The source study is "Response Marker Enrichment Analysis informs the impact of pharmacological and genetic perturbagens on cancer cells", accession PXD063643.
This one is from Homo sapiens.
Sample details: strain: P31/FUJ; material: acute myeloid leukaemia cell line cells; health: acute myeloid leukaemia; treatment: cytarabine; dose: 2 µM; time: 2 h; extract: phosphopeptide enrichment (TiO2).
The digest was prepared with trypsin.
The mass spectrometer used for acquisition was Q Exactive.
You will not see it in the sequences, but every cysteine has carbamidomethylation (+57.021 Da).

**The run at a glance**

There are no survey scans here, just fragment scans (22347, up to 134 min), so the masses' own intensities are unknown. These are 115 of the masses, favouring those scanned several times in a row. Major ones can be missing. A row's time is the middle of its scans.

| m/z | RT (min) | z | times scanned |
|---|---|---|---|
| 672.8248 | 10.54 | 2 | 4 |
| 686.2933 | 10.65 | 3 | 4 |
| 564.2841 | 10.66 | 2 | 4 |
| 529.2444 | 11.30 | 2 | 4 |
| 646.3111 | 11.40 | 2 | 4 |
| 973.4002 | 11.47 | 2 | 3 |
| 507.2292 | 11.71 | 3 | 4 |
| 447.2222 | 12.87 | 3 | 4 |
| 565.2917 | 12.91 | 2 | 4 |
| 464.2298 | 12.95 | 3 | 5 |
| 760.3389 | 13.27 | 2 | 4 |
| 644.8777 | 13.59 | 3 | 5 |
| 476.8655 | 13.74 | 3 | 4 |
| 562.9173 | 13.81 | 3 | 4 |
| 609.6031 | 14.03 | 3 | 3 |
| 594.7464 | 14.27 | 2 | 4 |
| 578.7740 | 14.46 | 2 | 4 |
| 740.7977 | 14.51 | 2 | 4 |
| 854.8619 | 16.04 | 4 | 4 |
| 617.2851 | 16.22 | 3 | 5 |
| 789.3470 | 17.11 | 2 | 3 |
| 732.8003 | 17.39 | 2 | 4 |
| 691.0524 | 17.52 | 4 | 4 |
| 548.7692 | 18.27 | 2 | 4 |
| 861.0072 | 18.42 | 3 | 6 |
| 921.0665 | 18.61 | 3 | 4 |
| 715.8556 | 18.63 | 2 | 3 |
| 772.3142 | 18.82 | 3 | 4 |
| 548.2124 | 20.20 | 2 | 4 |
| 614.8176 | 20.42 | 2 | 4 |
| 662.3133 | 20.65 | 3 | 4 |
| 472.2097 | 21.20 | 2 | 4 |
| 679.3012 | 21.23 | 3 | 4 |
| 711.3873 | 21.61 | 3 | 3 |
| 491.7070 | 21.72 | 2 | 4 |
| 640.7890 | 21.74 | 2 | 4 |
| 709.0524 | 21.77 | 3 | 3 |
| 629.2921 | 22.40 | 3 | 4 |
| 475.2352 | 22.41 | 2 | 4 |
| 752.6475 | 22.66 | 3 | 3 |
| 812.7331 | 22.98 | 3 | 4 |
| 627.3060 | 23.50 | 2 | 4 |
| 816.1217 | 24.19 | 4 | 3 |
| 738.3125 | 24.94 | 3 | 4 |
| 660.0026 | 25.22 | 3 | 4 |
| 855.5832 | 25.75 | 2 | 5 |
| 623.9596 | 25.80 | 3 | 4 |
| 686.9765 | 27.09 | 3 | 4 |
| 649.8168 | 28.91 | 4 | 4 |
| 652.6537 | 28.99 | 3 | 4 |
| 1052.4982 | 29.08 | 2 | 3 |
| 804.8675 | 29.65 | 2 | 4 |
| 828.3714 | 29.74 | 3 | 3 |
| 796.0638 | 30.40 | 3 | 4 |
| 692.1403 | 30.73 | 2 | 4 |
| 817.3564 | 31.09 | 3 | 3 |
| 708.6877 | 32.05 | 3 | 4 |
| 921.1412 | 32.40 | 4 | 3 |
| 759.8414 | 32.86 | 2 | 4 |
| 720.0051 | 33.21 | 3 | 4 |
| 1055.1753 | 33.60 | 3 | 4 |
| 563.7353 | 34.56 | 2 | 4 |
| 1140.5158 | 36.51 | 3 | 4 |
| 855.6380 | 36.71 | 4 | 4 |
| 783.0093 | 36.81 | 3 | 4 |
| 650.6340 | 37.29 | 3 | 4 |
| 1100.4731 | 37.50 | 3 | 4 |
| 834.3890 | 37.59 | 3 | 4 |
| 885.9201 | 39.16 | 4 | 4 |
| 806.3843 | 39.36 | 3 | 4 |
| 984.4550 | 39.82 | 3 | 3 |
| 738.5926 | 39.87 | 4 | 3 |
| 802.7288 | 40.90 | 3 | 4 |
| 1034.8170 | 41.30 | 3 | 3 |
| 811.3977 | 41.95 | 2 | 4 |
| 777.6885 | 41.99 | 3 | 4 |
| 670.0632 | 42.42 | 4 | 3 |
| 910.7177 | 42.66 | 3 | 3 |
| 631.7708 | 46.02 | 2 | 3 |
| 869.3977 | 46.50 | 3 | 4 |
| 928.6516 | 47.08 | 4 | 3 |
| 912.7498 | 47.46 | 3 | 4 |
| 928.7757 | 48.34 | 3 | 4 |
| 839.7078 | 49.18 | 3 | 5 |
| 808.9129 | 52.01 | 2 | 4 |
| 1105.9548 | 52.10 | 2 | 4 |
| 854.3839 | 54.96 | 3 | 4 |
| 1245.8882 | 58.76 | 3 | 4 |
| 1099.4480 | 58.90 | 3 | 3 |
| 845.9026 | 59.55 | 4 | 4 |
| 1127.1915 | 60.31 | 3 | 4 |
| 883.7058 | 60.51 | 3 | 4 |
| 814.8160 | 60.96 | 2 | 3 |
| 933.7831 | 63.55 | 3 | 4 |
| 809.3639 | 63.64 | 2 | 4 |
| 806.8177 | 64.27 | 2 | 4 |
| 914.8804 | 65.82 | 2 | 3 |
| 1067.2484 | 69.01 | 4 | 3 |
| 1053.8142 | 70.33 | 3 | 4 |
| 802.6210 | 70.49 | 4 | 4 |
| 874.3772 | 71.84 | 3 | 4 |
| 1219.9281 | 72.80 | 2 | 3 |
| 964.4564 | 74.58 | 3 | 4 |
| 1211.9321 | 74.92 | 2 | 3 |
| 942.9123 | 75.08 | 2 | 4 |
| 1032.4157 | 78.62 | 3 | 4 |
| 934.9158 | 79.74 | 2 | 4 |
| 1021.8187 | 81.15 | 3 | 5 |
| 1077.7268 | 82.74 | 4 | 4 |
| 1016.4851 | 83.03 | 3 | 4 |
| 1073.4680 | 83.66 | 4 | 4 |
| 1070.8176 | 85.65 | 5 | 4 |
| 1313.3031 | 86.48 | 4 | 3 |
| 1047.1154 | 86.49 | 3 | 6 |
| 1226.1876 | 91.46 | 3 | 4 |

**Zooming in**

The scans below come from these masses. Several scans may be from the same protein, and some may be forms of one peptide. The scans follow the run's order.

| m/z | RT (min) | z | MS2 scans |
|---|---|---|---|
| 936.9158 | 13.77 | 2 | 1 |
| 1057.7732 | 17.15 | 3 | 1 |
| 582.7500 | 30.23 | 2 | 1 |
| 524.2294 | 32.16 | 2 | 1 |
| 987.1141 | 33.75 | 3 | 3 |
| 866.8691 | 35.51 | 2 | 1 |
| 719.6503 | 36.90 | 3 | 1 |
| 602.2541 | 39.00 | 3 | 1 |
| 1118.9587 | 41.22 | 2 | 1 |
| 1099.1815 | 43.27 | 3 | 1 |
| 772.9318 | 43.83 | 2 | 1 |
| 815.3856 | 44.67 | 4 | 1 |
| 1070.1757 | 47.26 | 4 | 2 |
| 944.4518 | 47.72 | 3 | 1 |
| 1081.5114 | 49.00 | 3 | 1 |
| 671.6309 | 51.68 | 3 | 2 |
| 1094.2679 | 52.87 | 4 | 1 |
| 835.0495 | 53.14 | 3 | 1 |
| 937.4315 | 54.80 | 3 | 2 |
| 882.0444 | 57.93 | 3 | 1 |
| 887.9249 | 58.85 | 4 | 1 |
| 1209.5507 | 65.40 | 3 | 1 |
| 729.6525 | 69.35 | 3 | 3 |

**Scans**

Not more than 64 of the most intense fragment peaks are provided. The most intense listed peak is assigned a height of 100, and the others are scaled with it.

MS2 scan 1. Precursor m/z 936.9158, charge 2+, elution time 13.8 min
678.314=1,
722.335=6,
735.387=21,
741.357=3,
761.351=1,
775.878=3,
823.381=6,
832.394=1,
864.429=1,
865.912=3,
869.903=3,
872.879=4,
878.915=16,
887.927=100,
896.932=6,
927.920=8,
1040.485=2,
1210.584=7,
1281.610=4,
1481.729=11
Peaks accounted for:
* 678.314 = b7-H3PO4
* 741.357 = y14++
* 775.878 = y15-H3PO4++
* 832.394 = y8
* 887.927 = parent-H3PO4++
* 927.920 = parent-H2O++
* 1210.584 = y11
* 1481.729 = y14
Shortlist:
* SHS(ph)SPSLHQDEAPTTAK, uncertain, 60%
* S(ph)HSSPSLHQDEAPTTAK, outside chance, 15%
* SHSS(ph)PSLHQDEAPTTAK, outside chance, 5%
* something unlisted, outside chance, 20%
Protein: PH and SEC7 domain-containing protein 4 (PSD4, Q8NDX1)

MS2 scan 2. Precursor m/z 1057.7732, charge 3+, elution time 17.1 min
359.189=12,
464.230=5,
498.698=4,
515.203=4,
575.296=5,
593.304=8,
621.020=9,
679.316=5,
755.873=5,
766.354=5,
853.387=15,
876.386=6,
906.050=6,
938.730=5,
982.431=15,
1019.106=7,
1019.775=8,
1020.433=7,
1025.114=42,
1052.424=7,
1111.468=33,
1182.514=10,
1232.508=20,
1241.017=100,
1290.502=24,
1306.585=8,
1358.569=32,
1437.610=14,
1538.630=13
Peaks accounted for:
* 359.189 = b4
* 464.230 = y4
* 575.296 = b6-H2O
* 593.304 = b6
* 679.316 = y6
* 766.354 = y7
* 853.387 = y8
* 876.386 = b17++
* 982.431 = y9
* 1025.114 = parent-H3PO4+++
* 1111.468 = y10
* 1182.514 = y11
* 1241.017 = y24-H3PO4++
* 1290.502 = b25++
* 1437.610 = y14-H3PO4
* 1538.630 = y15-H3PO4
Shortlist:
* GSLTPHPAACDKDGQTDS(ph)AAEESSSQETSK, favoured, 80%
* GSLTPHPAACDKDGQT(ph)DSAAEESSSQETSK, outside chance, 10%
Protein: Peregrin (BRPF1, P55201)

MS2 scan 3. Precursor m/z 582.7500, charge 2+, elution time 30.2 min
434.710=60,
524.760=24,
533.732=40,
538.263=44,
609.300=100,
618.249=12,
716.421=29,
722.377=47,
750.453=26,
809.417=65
Peaks accounted for:
* 538.263 = y4
* 609.300 = y5
* 722.377 = y6
* 809.417 = y7
Shortlist:
* SS(ph)TSLAFESR, uncertain, 40%
* S(ph)STSLAFESR, outside chance, 35%
* SST(ph)SLAFESR, outside chance, 10%
Protein: Cytospin-B (SPECC1, Q5M775)

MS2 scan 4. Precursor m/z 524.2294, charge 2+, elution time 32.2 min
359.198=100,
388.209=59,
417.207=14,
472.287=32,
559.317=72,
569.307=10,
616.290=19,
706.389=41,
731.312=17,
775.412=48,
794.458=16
Peaks accounted for:
* 359.198 = y3
* 388.209 = y7-H3PO4++
* 472.287 = y4
* 559.317 = y5
* 706.389 = y6
* 775.412 = y7-H3PO4
Shortlist:
* SSS(ph)FSLPSR, probable, 95%
Protein: Protein FAM53B (FAM53B, Q14153)

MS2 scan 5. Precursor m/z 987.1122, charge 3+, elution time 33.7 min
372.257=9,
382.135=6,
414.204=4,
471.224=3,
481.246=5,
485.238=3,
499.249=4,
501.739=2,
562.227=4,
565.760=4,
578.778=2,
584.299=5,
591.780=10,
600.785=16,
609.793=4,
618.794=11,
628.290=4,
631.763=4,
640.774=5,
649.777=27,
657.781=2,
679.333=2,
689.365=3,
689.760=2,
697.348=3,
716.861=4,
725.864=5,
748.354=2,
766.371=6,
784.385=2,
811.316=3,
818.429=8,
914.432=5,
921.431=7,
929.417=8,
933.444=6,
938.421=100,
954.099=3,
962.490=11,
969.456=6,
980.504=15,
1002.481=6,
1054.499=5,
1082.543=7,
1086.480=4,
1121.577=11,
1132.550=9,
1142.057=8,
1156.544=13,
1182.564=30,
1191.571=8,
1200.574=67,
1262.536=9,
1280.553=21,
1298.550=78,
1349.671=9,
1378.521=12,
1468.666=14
Peaks accounted for:
* 372.257 = y3
* 382.135 = b3
* 499.249 = int PASATA
* 501.739 = y9-H3PO4++
* 562.227 = b5-H2O
* 584.299 = int PTSQGI
* 600.785 = y11-H3PO4++
* 640.774 = y11-H2O++
* 649.777 = y11++
* 818.429 = y7
* 933.444 = y8
* 980.504 = b11-H3PO4
* 1002.481 = y9-H3PO4
* 1200.574 = y11-H3PO4
* 1280.553 = y11-H2O
* 1298.550 = y11
* 1468.666 = y13
Shortlist:
* TLS(ph)PTPASATAPTSQGIPTS(ph)DEESTPKK, uncertain, 60%
* T(ph)LSPTPASATAPTSQGIPTS(ph)DEESTPKK, outside chance, 15%
* something unlisted, outside chance, 25%
Protein: Inner centromere protein (INCENP, Q9NQS7), if the peptide is right

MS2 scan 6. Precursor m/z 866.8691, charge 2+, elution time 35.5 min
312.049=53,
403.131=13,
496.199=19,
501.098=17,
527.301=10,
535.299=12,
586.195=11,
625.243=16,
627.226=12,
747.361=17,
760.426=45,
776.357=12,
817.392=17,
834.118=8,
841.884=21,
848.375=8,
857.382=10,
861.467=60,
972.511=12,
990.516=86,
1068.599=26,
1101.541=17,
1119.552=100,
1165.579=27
Peaks accounted for:
* 403.131 = b4-H3PO4
* 501.098 = b4
* 760.426 = y8
* 861.467 = y9
* 972.511 = y10-H2O
* 990.516 = y10
* 1101.541 = y11-H2O
* 1119.552 = y11
Shortlist:
* MS(ph)SDLEETAGSTSIPK, uncertain, 60%
* MSS(ph)DLEETAGSTSIPK, outside chance, 25%
Protein: Nucleolar protein 56 (NOP56, O00567)

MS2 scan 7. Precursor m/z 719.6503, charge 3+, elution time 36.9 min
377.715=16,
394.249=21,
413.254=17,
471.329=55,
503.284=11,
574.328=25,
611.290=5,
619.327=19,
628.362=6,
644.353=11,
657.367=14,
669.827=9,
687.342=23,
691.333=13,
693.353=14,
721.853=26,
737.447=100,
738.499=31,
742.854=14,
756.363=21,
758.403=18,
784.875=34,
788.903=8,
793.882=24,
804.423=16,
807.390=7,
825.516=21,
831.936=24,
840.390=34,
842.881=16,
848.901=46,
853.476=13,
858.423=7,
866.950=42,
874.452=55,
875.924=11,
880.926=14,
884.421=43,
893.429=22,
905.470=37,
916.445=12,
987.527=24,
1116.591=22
Peaks accounted for:
* 503.284 = y4
* 574.328 = y5
* 687.342 = y11++
* 721.853 = y12-H3PO4++
* 793.882 = y14-H3PO4++
* 842.881 = y14++
* 874.452 = y7
* 893.429 = y16-H3PO4++
* 987.527 = y8
* 1116.591 = y9
Shortlist:
* SWAQGSS(ph)EQELHYASLQR, probable, 90%
* SWAQGS(ph)SEQELHYASLQR, outside chance, 10%
Protein: Leukocyte-specific transcript 1 protein (LST1, O00453)

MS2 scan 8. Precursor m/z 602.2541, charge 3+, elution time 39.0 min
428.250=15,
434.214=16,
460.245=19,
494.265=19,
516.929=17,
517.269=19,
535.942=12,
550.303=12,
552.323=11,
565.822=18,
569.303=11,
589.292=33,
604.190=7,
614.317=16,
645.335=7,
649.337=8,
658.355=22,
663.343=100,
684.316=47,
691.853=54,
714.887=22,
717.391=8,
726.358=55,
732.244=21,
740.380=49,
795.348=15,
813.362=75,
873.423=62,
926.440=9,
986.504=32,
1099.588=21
Peaks accounted for:
* 434.214 = y3
* 604.190 = b5
* 684.316 = y5
* 732.244 = b6
* 795.348 = y6-H2O
* 813.362 = y6
* 926.440 = y7
Shortlist:
* NHS(ph)NAQFIESYVCR, probable, 90%
Protein: Lysine-specific demethylase 5C (KDM5C, P41229)

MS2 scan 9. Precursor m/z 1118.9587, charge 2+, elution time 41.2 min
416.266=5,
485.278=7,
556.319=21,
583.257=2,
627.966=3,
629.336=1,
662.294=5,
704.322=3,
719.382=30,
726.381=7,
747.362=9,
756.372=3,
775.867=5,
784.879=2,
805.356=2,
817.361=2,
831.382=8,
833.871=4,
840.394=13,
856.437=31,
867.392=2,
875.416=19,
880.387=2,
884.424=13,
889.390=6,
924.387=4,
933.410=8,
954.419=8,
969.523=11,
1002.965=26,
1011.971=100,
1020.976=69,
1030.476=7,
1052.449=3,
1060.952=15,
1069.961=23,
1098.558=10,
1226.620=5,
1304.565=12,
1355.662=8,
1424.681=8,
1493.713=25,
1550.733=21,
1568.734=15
Peaks accounted for:
* 416.266 = y3
* 485.278 = y4-H3PO4
* 556.319 = y5-H3PO4
* 583.257 = y4
* 719.382 = y6-H3PO4
* 805.356 = y13-H3PO4++
* 817.361 = y6
* 833.871 = y14-H3PO4++
* 856.437 = y7-H3PO4
* 933.410 = y16-H3PO4++
* 954.419 = y7
* 969.523 = y8-H3PO4
* 1069.961 = parent-H3PO4++
* 1098.558 = y9-H3PO4
* 1226.620 = y10-H3PO4
* 1355.662 = y11-H3PO4
Shortlist:
* SWAQGS(ph)SEQELHYAS(ph)LQR, uncertain, 55%
* SWAQGSS(ph)EQELHYAS(ph)LQR, uncertain, 45%
Protein: Leukocyte-specific transcript 1 protein (LST1, O00453)

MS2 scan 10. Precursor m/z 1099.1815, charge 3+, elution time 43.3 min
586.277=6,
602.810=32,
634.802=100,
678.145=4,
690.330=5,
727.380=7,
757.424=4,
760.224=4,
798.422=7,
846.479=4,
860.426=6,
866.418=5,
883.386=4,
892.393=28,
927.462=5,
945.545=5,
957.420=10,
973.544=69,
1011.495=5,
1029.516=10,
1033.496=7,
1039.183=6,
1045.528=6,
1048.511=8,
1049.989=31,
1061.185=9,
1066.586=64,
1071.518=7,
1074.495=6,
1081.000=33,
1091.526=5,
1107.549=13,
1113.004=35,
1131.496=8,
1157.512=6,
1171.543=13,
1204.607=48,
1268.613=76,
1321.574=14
Peaks accounted for:
* 586.277 = y10++
* 634.802 = y11++
* 727.380 = y6
* 798.422 = y7
* 883.386 = y16-H2O++
* 892.393 = y16++
* 927.462 = y8
* 973.544 = b9-H3PO4
* 1071.518 = b9
* 1074.495 = y9
* 1081.000 = y21-CH4SO++
* 1107.549 = y10-CH4SO
* 1113.004 = y21++
* 1171.543 = y10
* 1204.607 = y11-CH4SO
Shortlist:
* T(ph)PPRDLPTIPGVTSPSSDEPPM(ox)EASQSHLR, favoured, 80%
* TPPRDLPT(ph)IPGVTSPSSDEPPM(ox)EASQSHLR, outside chance, 5%
Protein: Eukaryotic translation initiation factor 4E-binding protein 1 (EIF4EBP1, Q13541)

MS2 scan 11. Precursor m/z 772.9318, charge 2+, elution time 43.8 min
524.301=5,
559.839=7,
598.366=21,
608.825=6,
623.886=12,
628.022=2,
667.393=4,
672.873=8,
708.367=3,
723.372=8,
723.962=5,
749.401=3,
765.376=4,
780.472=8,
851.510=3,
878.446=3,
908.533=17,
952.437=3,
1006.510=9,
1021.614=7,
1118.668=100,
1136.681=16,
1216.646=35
Peaks accounted for:
* 559.839 = y11-H3PO4++
* 598.366 = y5
* 608.825 = y11++
* 623.886 = y12-H3PO4++
* 667.393 = y6-H3PO4
* 672.873 = y12++
* 765.376 = y6
* 780.472 = y7-H3PO4
* 851.510 = y8-H3PO4
* 878.446 = y7
* 908.533 = y9-H3PO4
* 1006.510 = y9
* 1021.614 = y10-H3PO4
* 1118.668 = y11-H3PO4
* 1216.646 = y11
Shortlist:
* SIKPLGAIS(ph)PVLNR, secure, 99%
Protein: PDZ domain-containing protein 8 (PDZD8, Q8NEN9)

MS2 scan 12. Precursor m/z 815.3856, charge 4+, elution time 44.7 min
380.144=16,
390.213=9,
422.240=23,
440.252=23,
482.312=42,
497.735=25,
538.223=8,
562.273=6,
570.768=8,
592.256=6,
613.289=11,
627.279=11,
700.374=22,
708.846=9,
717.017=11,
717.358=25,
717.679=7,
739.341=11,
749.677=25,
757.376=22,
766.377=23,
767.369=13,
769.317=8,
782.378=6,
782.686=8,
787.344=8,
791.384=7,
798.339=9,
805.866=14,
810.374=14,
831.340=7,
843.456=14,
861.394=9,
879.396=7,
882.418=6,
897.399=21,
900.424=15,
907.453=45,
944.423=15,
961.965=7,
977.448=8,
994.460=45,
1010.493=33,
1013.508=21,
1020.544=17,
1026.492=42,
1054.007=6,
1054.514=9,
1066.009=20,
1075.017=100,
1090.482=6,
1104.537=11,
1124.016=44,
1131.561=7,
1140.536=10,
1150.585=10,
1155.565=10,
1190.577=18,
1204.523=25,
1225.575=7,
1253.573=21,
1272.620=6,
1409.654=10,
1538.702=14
Peaks accounted for:
* 482.312 = y4
* 570.768 = y10-H2O++
* 757.376 = y6
* 961.965 = y17++
* 1010.493 = y18++
* 1054.007 = y19++
* 1054.514 = b10-H3PO4
* 1104.537 = y20++
* 1140.536 = y10-H2O
* 1253.573 = y23-NH3++
* 1272.620 = y11
* 1409.654 = y12
Shortlist:
* S(ph)PVKPM(ox)DSITSPSIAELHNSVTNCDPPLR, favoured, 75%
* SPVKPM(ox)DS(ph)ITSPSIAELHNSVTNCDPPLR, outside chance, 10%
Protein: Zinc finger E-box-binding homeobox 2 (ZEB2, O60315)

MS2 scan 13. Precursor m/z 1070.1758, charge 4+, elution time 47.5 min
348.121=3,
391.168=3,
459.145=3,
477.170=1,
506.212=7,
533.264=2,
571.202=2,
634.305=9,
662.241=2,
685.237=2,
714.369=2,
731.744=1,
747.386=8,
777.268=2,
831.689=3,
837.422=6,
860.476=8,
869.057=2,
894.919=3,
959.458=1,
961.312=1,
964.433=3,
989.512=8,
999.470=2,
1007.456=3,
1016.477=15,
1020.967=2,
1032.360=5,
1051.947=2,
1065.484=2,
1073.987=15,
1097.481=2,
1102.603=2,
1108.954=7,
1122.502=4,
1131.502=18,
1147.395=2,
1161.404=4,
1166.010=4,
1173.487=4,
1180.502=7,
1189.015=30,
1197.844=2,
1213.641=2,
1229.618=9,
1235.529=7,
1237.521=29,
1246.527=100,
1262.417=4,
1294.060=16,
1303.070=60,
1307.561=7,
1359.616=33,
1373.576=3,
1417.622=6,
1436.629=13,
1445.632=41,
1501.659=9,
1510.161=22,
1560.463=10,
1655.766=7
Peaks accounted for:
* 348.121 = b3
* 477.170 = b4
* 506.212 = y4
* 634.305 = y5
* 662.241 = b7
* 747.386 = y6
* 777.268 = b8
* 837.422 = y14++
* 860.476 = y7
* 869.057 = y22+++
* 894.919 = y15++
* 959.458 = y16++
* 961.312 = b10-H3PO4
* 989.512 = y8
* 1007.456 = y17-H2O++
* 1016.477 = y17++
* 1032.360 = b11-H3PO4
* 1065.484 = y18-NH3++
* 1073.987 = y18++
* 1102.603 = y9
* 1122.502 = y19-H2O++
* 1131.502 = y19++
* 1161.404 = b12-H3PO4
* 1180.502 = y20-NH3++
* 1189.015 = y20++
* 1213.641 = y10-NH3
* 1237.521 = y21-H2O++
* 1246.527 = y21++
* 1294.060 = y22-H2O++
* 1303.070 = y22++
* 1359.616 = y23++
* 1436.629 = y25-H2O++
* 1445.632 = y25++
* 1501.659 = y26-NH3++
* 1510.161 = y26++
* 1560.463 = b15
Shortlist:
* MESEGGADDS(ph)AEEGDLLDDDDNEDRGDDQLELIKDDEK, secure, 99%
Protein: Heterogeneous nuclear ribonucleoproteins C1/C2 (HNRNPC, P07910)

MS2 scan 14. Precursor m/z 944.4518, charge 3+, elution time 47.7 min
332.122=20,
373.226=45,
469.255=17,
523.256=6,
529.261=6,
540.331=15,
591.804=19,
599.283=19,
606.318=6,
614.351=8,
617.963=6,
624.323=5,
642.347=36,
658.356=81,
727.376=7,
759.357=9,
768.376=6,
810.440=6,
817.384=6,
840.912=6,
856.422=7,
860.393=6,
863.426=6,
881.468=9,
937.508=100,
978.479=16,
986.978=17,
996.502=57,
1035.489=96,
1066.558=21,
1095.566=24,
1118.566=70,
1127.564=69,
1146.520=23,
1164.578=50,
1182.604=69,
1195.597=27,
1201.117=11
Peaks accounted for: no ion series assigned
Shortlist: unidentified

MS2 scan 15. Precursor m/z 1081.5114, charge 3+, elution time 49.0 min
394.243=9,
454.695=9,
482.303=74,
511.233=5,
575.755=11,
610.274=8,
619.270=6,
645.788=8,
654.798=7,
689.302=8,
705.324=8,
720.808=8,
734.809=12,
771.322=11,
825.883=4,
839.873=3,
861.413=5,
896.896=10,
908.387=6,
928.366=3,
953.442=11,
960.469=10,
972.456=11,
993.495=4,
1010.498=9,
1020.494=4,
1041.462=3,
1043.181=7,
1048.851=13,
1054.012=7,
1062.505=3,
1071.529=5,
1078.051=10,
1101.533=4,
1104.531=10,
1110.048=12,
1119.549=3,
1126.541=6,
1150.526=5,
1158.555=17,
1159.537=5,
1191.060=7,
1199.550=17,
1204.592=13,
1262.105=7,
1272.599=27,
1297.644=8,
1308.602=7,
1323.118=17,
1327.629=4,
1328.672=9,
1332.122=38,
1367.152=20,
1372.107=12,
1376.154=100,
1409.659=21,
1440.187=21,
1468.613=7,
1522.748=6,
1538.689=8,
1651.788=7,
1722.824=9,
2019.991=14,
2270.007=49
Peaks accounted for:
* 394.243 = b4-H3PO4
* 482.303 = y4
* 705.324 = y12++
* 953.442 = y17-NH3++
* 960.469 = y26+++
* 972.456 = y8
* 993.495 = y27+++
* 1010.498 = y18++
* 1048.851 = parent-H3PO4+++
* 1054.012 = y19++
* 1071.529 = y9
* 1104.531 = y20++
* 1158.555 = y10
* 1204.592 = y22++
* 1262.105 = y23++
* 1272.599 = y11
* 1327.629 = y24++
* 1332.122 = b25-H3PO4++
* 1367.152 = y25-H2O++
* 1372.107 = b25-H2O++
* 1376.154 = y25++
* 1409.659 = y12
* 1440.187 = y26++
* 1522.748 = y13
* 1651.788 = y14
* 1722.824 = y15
* 2019.991 = y18
Shortlist:
* S(ph)PVKPMDSITSPSIAELHNSVTNCDPPLR, secure, 99%
Protein: Zinc finger E-box-binding homeobox 2 (ZEB2, O60315)

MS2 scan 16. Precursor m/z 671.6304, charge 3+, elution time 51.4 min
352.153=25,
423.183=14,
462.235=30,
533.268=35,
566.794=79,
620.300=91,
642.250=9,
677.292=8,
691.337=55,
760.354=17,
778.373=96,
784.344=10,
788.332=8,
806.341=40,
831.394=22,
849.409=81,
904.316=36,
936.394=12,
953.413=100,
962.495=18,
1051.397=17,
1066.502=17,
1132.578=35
Peaks accounted for:
* 462.235 = y4
* 533.268 = y5
* 620.300 = y6
* 691.337 = y7
* 760.354 = y8-H2O
* 778.373 = y8
* 806.341 = b7-H3PO4
* 831.394 = y9-H2O
* 849.409 = y9
* 904.316 = b7
* 953.413 = b8-H3PO4
* 962.495 = y10
* 1051.397 = b8
* 1066.502 = b9-H3PO4
Shortlist:
* FFQGS(ph)QEFLASASASAER, secure, 99%
Protein: Zinc finger CCCH-type antiviral protein 1 (ZC3HAV1, Q7Z2W4)

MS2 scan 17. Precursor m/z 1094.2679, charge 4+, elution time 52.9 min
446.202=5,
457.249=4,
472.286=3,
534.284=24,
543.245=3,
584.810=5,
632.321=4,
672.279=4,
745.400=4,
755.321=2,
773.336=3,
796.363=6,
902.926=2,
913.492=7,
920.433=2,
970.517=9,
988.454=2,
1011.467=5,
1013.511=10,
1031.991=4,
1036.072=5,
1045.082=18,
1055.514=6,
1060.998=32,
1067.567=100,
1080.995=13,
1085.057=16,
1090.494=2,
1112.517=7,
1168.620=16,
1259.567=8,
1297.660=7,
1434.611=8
Peaks accounted for:
* 920.433 = y16-NH3++
Shortlist:
* WS(ph)VEVIPQQTEEKSDPVPFQIINNYFSIGVDAS(ph)IAHR, outside chance, 15%
* WSVEVIPQQTEEKS(ph)DPVPFQIINNYFSIGVDAS(ph)IAHR, outside chance, 10%
* WSVEVIPQQTEEKSDPVPFQIINNYFS(ph)IGVDAS(ph)IAHR, outside chance, 10%
* WSVEVIPQQT(ph)EEKSDPVPFQIINNYFSIGVDAS(ph)IAHR, outside chance, 5%
* something unlisted, uncertain, 60%
Protein: Diacylglycerol kinase alpha (DGKA, P23743), if the peptide is right

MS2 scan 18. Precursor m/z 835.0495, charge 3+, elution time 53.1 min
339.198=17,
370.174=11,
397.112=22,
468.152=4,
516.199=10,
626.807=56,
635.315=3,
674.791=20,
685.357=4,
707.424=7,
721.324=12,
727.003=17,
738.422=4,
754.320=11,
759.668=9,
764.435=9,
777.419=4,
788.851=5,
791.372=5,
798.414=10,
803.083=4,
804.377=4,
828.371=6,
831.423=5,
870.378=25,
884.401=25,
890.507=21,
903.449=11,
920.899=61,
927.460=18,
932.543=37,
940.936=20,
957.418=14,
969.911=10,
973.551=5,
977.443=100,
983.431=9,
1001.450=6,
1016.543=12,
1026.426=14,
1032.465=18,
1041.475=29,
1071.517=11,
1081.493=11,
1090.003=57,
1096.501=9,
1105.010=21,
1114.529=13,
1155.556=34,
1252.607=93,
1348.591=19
Peaks accounted for:
* 626.807 = y11++
* 798.414 = y7
* 884.401 = y16++
* 927.460 = y8
* 1041.475 = y9-NH3
* 1096.501 = y21-NH3++
* 1105.010 = y21++
* 1155.556 = y10
* 1252.607 = y11
Shortlist:
* T(ph)IPGVTSPSSDEPPMEASQSHLR, uncertain, 40%
* TIPGVTS(ph)PSSDEPPMEASQSHLR, uncertain, 40%
* TIPGVT(ph)SPSSDEPPMEASQSHLR, outside chance, 10%
Protein: Eukaryotic translation initiation factor 4E-binding protein 1 (EIF4EBP1, Q13541)

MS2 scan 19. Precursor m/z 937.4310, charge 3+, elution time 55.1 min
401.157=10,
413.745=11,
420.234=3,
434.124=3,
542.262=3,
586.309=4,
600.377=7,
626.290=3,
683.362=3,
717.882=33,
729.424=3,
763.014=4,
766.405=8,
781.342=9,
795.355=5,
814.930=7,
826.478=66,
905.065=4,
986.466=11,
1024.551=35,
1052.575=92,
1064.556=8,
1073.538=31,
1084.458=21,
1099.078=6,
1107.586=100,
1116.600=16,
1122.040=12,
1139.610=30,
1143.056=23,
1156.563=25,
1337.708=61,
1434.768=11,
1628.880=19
Peaks accounted for:
* 413.745 = y7++
* 600.377 = y5
* 717.882 = y13++
* 729.424 = y6
* 766.405 = y14++
* 814.930 = y15++
* 826.478 = y7
* 1024.551 = y19-H3PO4++
* 1052.575 = y9
* 1073.538 = y19++
* 1084.458 = b10-H3PO4
* 1139.610 = y10
* 1156.563 = y21-H3PO4++
* 1337.708 = y12
* 1434.768 = y13
* 1628.880 = y15
Shortlist:
* (ac)-ASEAPS(ph)PPRS(ph)PPPPTSPEPELAQLR, uncertain, 60%
* (ac)-AS(ph)EAPSPPRS(ph)PPPPTSPEPELAQLR, outside chance, 30%
Protein: Angiogenic factor with G patch and FHA domains 1 (AGGF1, Q8N302)

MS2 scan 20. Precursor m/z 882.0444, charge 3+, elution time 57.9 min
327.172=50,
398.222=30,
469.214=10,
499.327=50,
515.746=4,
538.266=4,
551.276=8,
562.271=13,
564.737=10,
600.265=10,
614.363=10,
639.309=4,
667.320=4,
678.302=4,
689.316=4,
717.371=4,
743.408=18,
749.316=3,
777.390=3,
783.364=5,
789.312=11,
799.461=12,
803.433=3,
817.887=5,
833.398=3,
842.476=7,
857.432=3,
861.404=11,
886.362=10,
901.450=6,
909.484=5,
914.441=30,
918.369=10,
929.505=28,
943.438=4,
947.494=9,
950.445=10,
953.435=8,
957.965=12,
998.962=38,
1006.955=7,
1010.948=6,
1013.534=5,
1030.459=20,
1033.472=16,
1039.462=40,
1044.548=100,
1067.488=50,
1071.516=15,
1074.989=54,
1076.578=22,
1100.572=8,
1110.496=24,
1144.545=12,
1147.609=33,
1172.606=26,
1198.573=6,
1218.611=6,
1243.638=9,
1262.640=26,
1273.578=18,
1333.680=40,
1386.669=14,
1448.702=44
Peaks accounted for: no ion series assigned
Shortlist: no reliable match

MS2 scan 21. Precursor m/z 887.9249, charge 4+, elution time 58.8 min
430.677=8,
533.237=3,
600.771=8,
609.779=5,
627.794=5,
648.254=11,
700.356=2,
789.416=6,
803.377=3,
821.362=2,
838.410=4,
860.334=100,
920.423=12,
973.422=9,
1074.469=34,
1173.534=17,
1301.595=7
Peaks accounted for:
* 430.677 = y7++
* 533.237 = y4
* 609.779 = b11-H2O++
* 648.254 = y5
* 821.362 = b7
* 860.334 = y7
* 920.423 = b8
* 973.422 = y8
* 1074.469 = y9
* 1173.534 = y10
* 1301.595 = y11
Shortlist:
* KINSS(ph)PNVNTTASGVEDLNIIQVTIPDDDNER, favoured, 70%
* KINS(ph)SPNVNTTASGVEDLNIIQVTIPDDDNER, outside chance, 20%
Protein: General transcription factor II-I (GTF2I, P78347)

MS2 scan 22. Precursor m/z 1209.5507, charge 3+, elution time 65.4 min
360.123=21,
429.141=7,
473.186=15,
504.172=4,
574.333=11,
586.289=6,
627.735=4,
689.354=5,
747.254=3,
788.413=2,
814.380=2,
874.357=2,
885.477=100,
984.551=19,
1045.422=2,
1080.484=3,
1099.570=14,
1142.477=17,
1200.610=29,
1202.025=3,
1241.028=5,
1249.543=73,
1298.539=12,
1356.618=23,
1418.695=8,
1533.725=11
Peaks accounted for:
* 574.333 = y6
* 689.354 = y7
* 788.413 = y8
* 885.477 = y9
* 984.551 = y10
* 1099.570 = y11
* 1200.610 = y12
* 1418.695 = y14
* 1533.725 = y15
Shortlist:
* (ac)-M(ox)DSAGQDINLNS(ph)PNKGLLSDSMTDVPVDTGVAAR, uncertain, 60%
* (ac)-M(ox)DSAGQDINLNSPNKGLLS(ph)DSMTDVPVDTGVAAR, outside chance, 20%
* (ac)-M(ox)DS(ph)AGQDINLNSPNKGLLSDSMTDVPVDTGVAAR, outside chance, 5%
Protein: Tumor protein D54 (TPD52L2, O43399)

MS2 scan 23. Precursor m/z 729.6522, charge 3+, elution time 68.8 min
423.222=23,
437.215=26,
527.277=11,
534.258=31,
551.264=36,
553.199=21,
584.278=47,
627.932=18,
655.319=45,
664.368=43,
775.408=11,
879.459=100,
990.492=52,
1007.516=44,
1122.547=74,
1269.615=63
Peaks accounted for:
* 423.222 = y3
* 534.258 = y4-NH3
* 553.199 = b5
* 664.368 = y5
* 775.408 = y6-NH3
* 879.459 = y7
* 990.492 = y8-NH3
* 1007.516 = y8
* 1122.547 = y9
* 1269.615 = y10
Shortlist:
* ATS(ph)NVFAM(ox)FDQSQIQEFK, uncertain, 60%
* AT(ph)SNVFAM(ox)FDQSQIQEFK, outside chance, 30%
Protein: Myosin regulatory light polypeptide 9 (MYL9, P24844) (or a close relative)

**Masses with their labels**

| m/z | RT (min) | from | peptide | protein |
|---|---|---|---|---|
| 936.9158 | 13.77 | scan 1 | SHS(ph)SPSLHQDEAPTTAK (site uncertain) | PSD4 |
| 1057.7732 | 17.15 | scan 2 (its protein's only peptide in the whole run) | GSLTPHPAACDKDGQTDS(ph)AAEESSSQETSK (site uncertain) | BRPF1 (rests on one peptide) |
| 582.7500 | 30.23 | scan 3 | SS(ph)TSLAFESR (site uncertain) | SPECC1 |
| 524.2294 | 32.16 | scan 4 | SSS(ph)FSLPSR | FAM53B |
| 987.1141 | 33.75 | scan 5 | TLS(ph)PTPASATAPTSQGIPTS(ph)DEESTPKK (uncertain) | INCENP, if the peptide is right |
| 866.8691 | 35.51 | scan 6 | MS(ph)SDLEETAGSTSIPK (site uncertain) | NOP56 |
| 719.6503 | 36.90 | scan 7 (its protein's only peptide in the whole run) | SWAQGSS(ph)EQELHYASLQR (site uncertain) | LST1 (rests on one peptide) |
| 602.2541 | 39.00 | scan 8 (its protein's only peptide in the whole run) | NHS(ph)NAQFIESYVCR | KDM5C (rests on one peptide) |
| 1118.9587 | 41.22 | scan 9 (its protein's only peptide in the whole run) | SWAQGS(ph)SEQELHYAS(ph)LQR (site uncertain) | LST1 (rests on one peptide) |
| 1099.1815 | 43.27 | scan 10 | T(ph)PPRDLPTIPGVTSPSSDEPPM(ox)EASQSHLR (site uncertain) | EIF4EBP1 |
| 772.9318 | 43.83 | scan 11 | SIKPLGAIS(ph)PVLNR | PDZD8 |
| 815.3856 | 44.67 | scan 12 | S(ph)PVKPM(ox)DSITSPSIAELHNSVTNCDPPLR (site uncertain) | ZEB2 |
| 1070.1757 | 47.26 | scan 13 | MESEGGADDS(ph)AEEGDLLDDDDNEDRGDDQLELIKDDEK | HNRNPC |
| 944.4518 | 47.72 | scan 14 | unknown | - |
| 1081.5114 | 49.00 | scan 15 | S(ph)PVKPMDSITSPSIAELHNSVTNCDPPLR | ZEB2 |
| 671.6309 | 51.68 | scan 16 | FFQGS(ph)QEFLASASASAER | ZC3HAV1 |
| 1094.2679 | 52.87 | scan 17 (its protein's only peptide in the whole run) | WS(ph)VEVIPQQTEEKSDPVPFQIINNYFSIGVDAS(ph)IAHR (only a guess) | DGKA, if the peptide is right (rests on one peptide) |
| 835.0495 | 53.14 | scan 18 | T(ph)IPGVTSPSSDEPPMEASQSHLR (site uncertain) | EIF4EBP1 |
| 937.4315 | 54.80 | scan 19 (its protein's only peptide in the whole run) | (ac)-ASEAPS(ph)PPRS(ph)PPPPTSPEPELAQLR (site uncertain) | AGGF1 (rests on one peptide) |
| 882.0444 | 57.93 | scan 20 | unknown | - |
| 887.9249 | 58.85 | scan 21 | KINSS(ph)PNVNTTASGVEDLNIIQVTIPDDDNER (site uncertain) | GTF2I |
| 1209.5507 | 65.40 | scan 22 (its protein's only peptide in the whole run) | (ac)-M(ox)DSAGQDINLNS(ph)PNKGLLSDSMTDVPVDTGVAAR (site uncertain) | TPD52L2 (rests on one peptide) |
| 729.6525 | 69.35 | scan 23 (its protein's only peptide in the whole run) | ATS(ph)NVFAM(ox)FDQSQIQEFK (site uncertain) | MYL9 (or a close relative) (rests on one peptide) |

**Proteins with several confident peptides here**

- Scans 10 and 18: 2 peptides of Eukaryotic translation initiation factor 4E-binding protein 1 (EIF4EBP1, Q13541). These scans cover residues 70-99 of its 118 residues.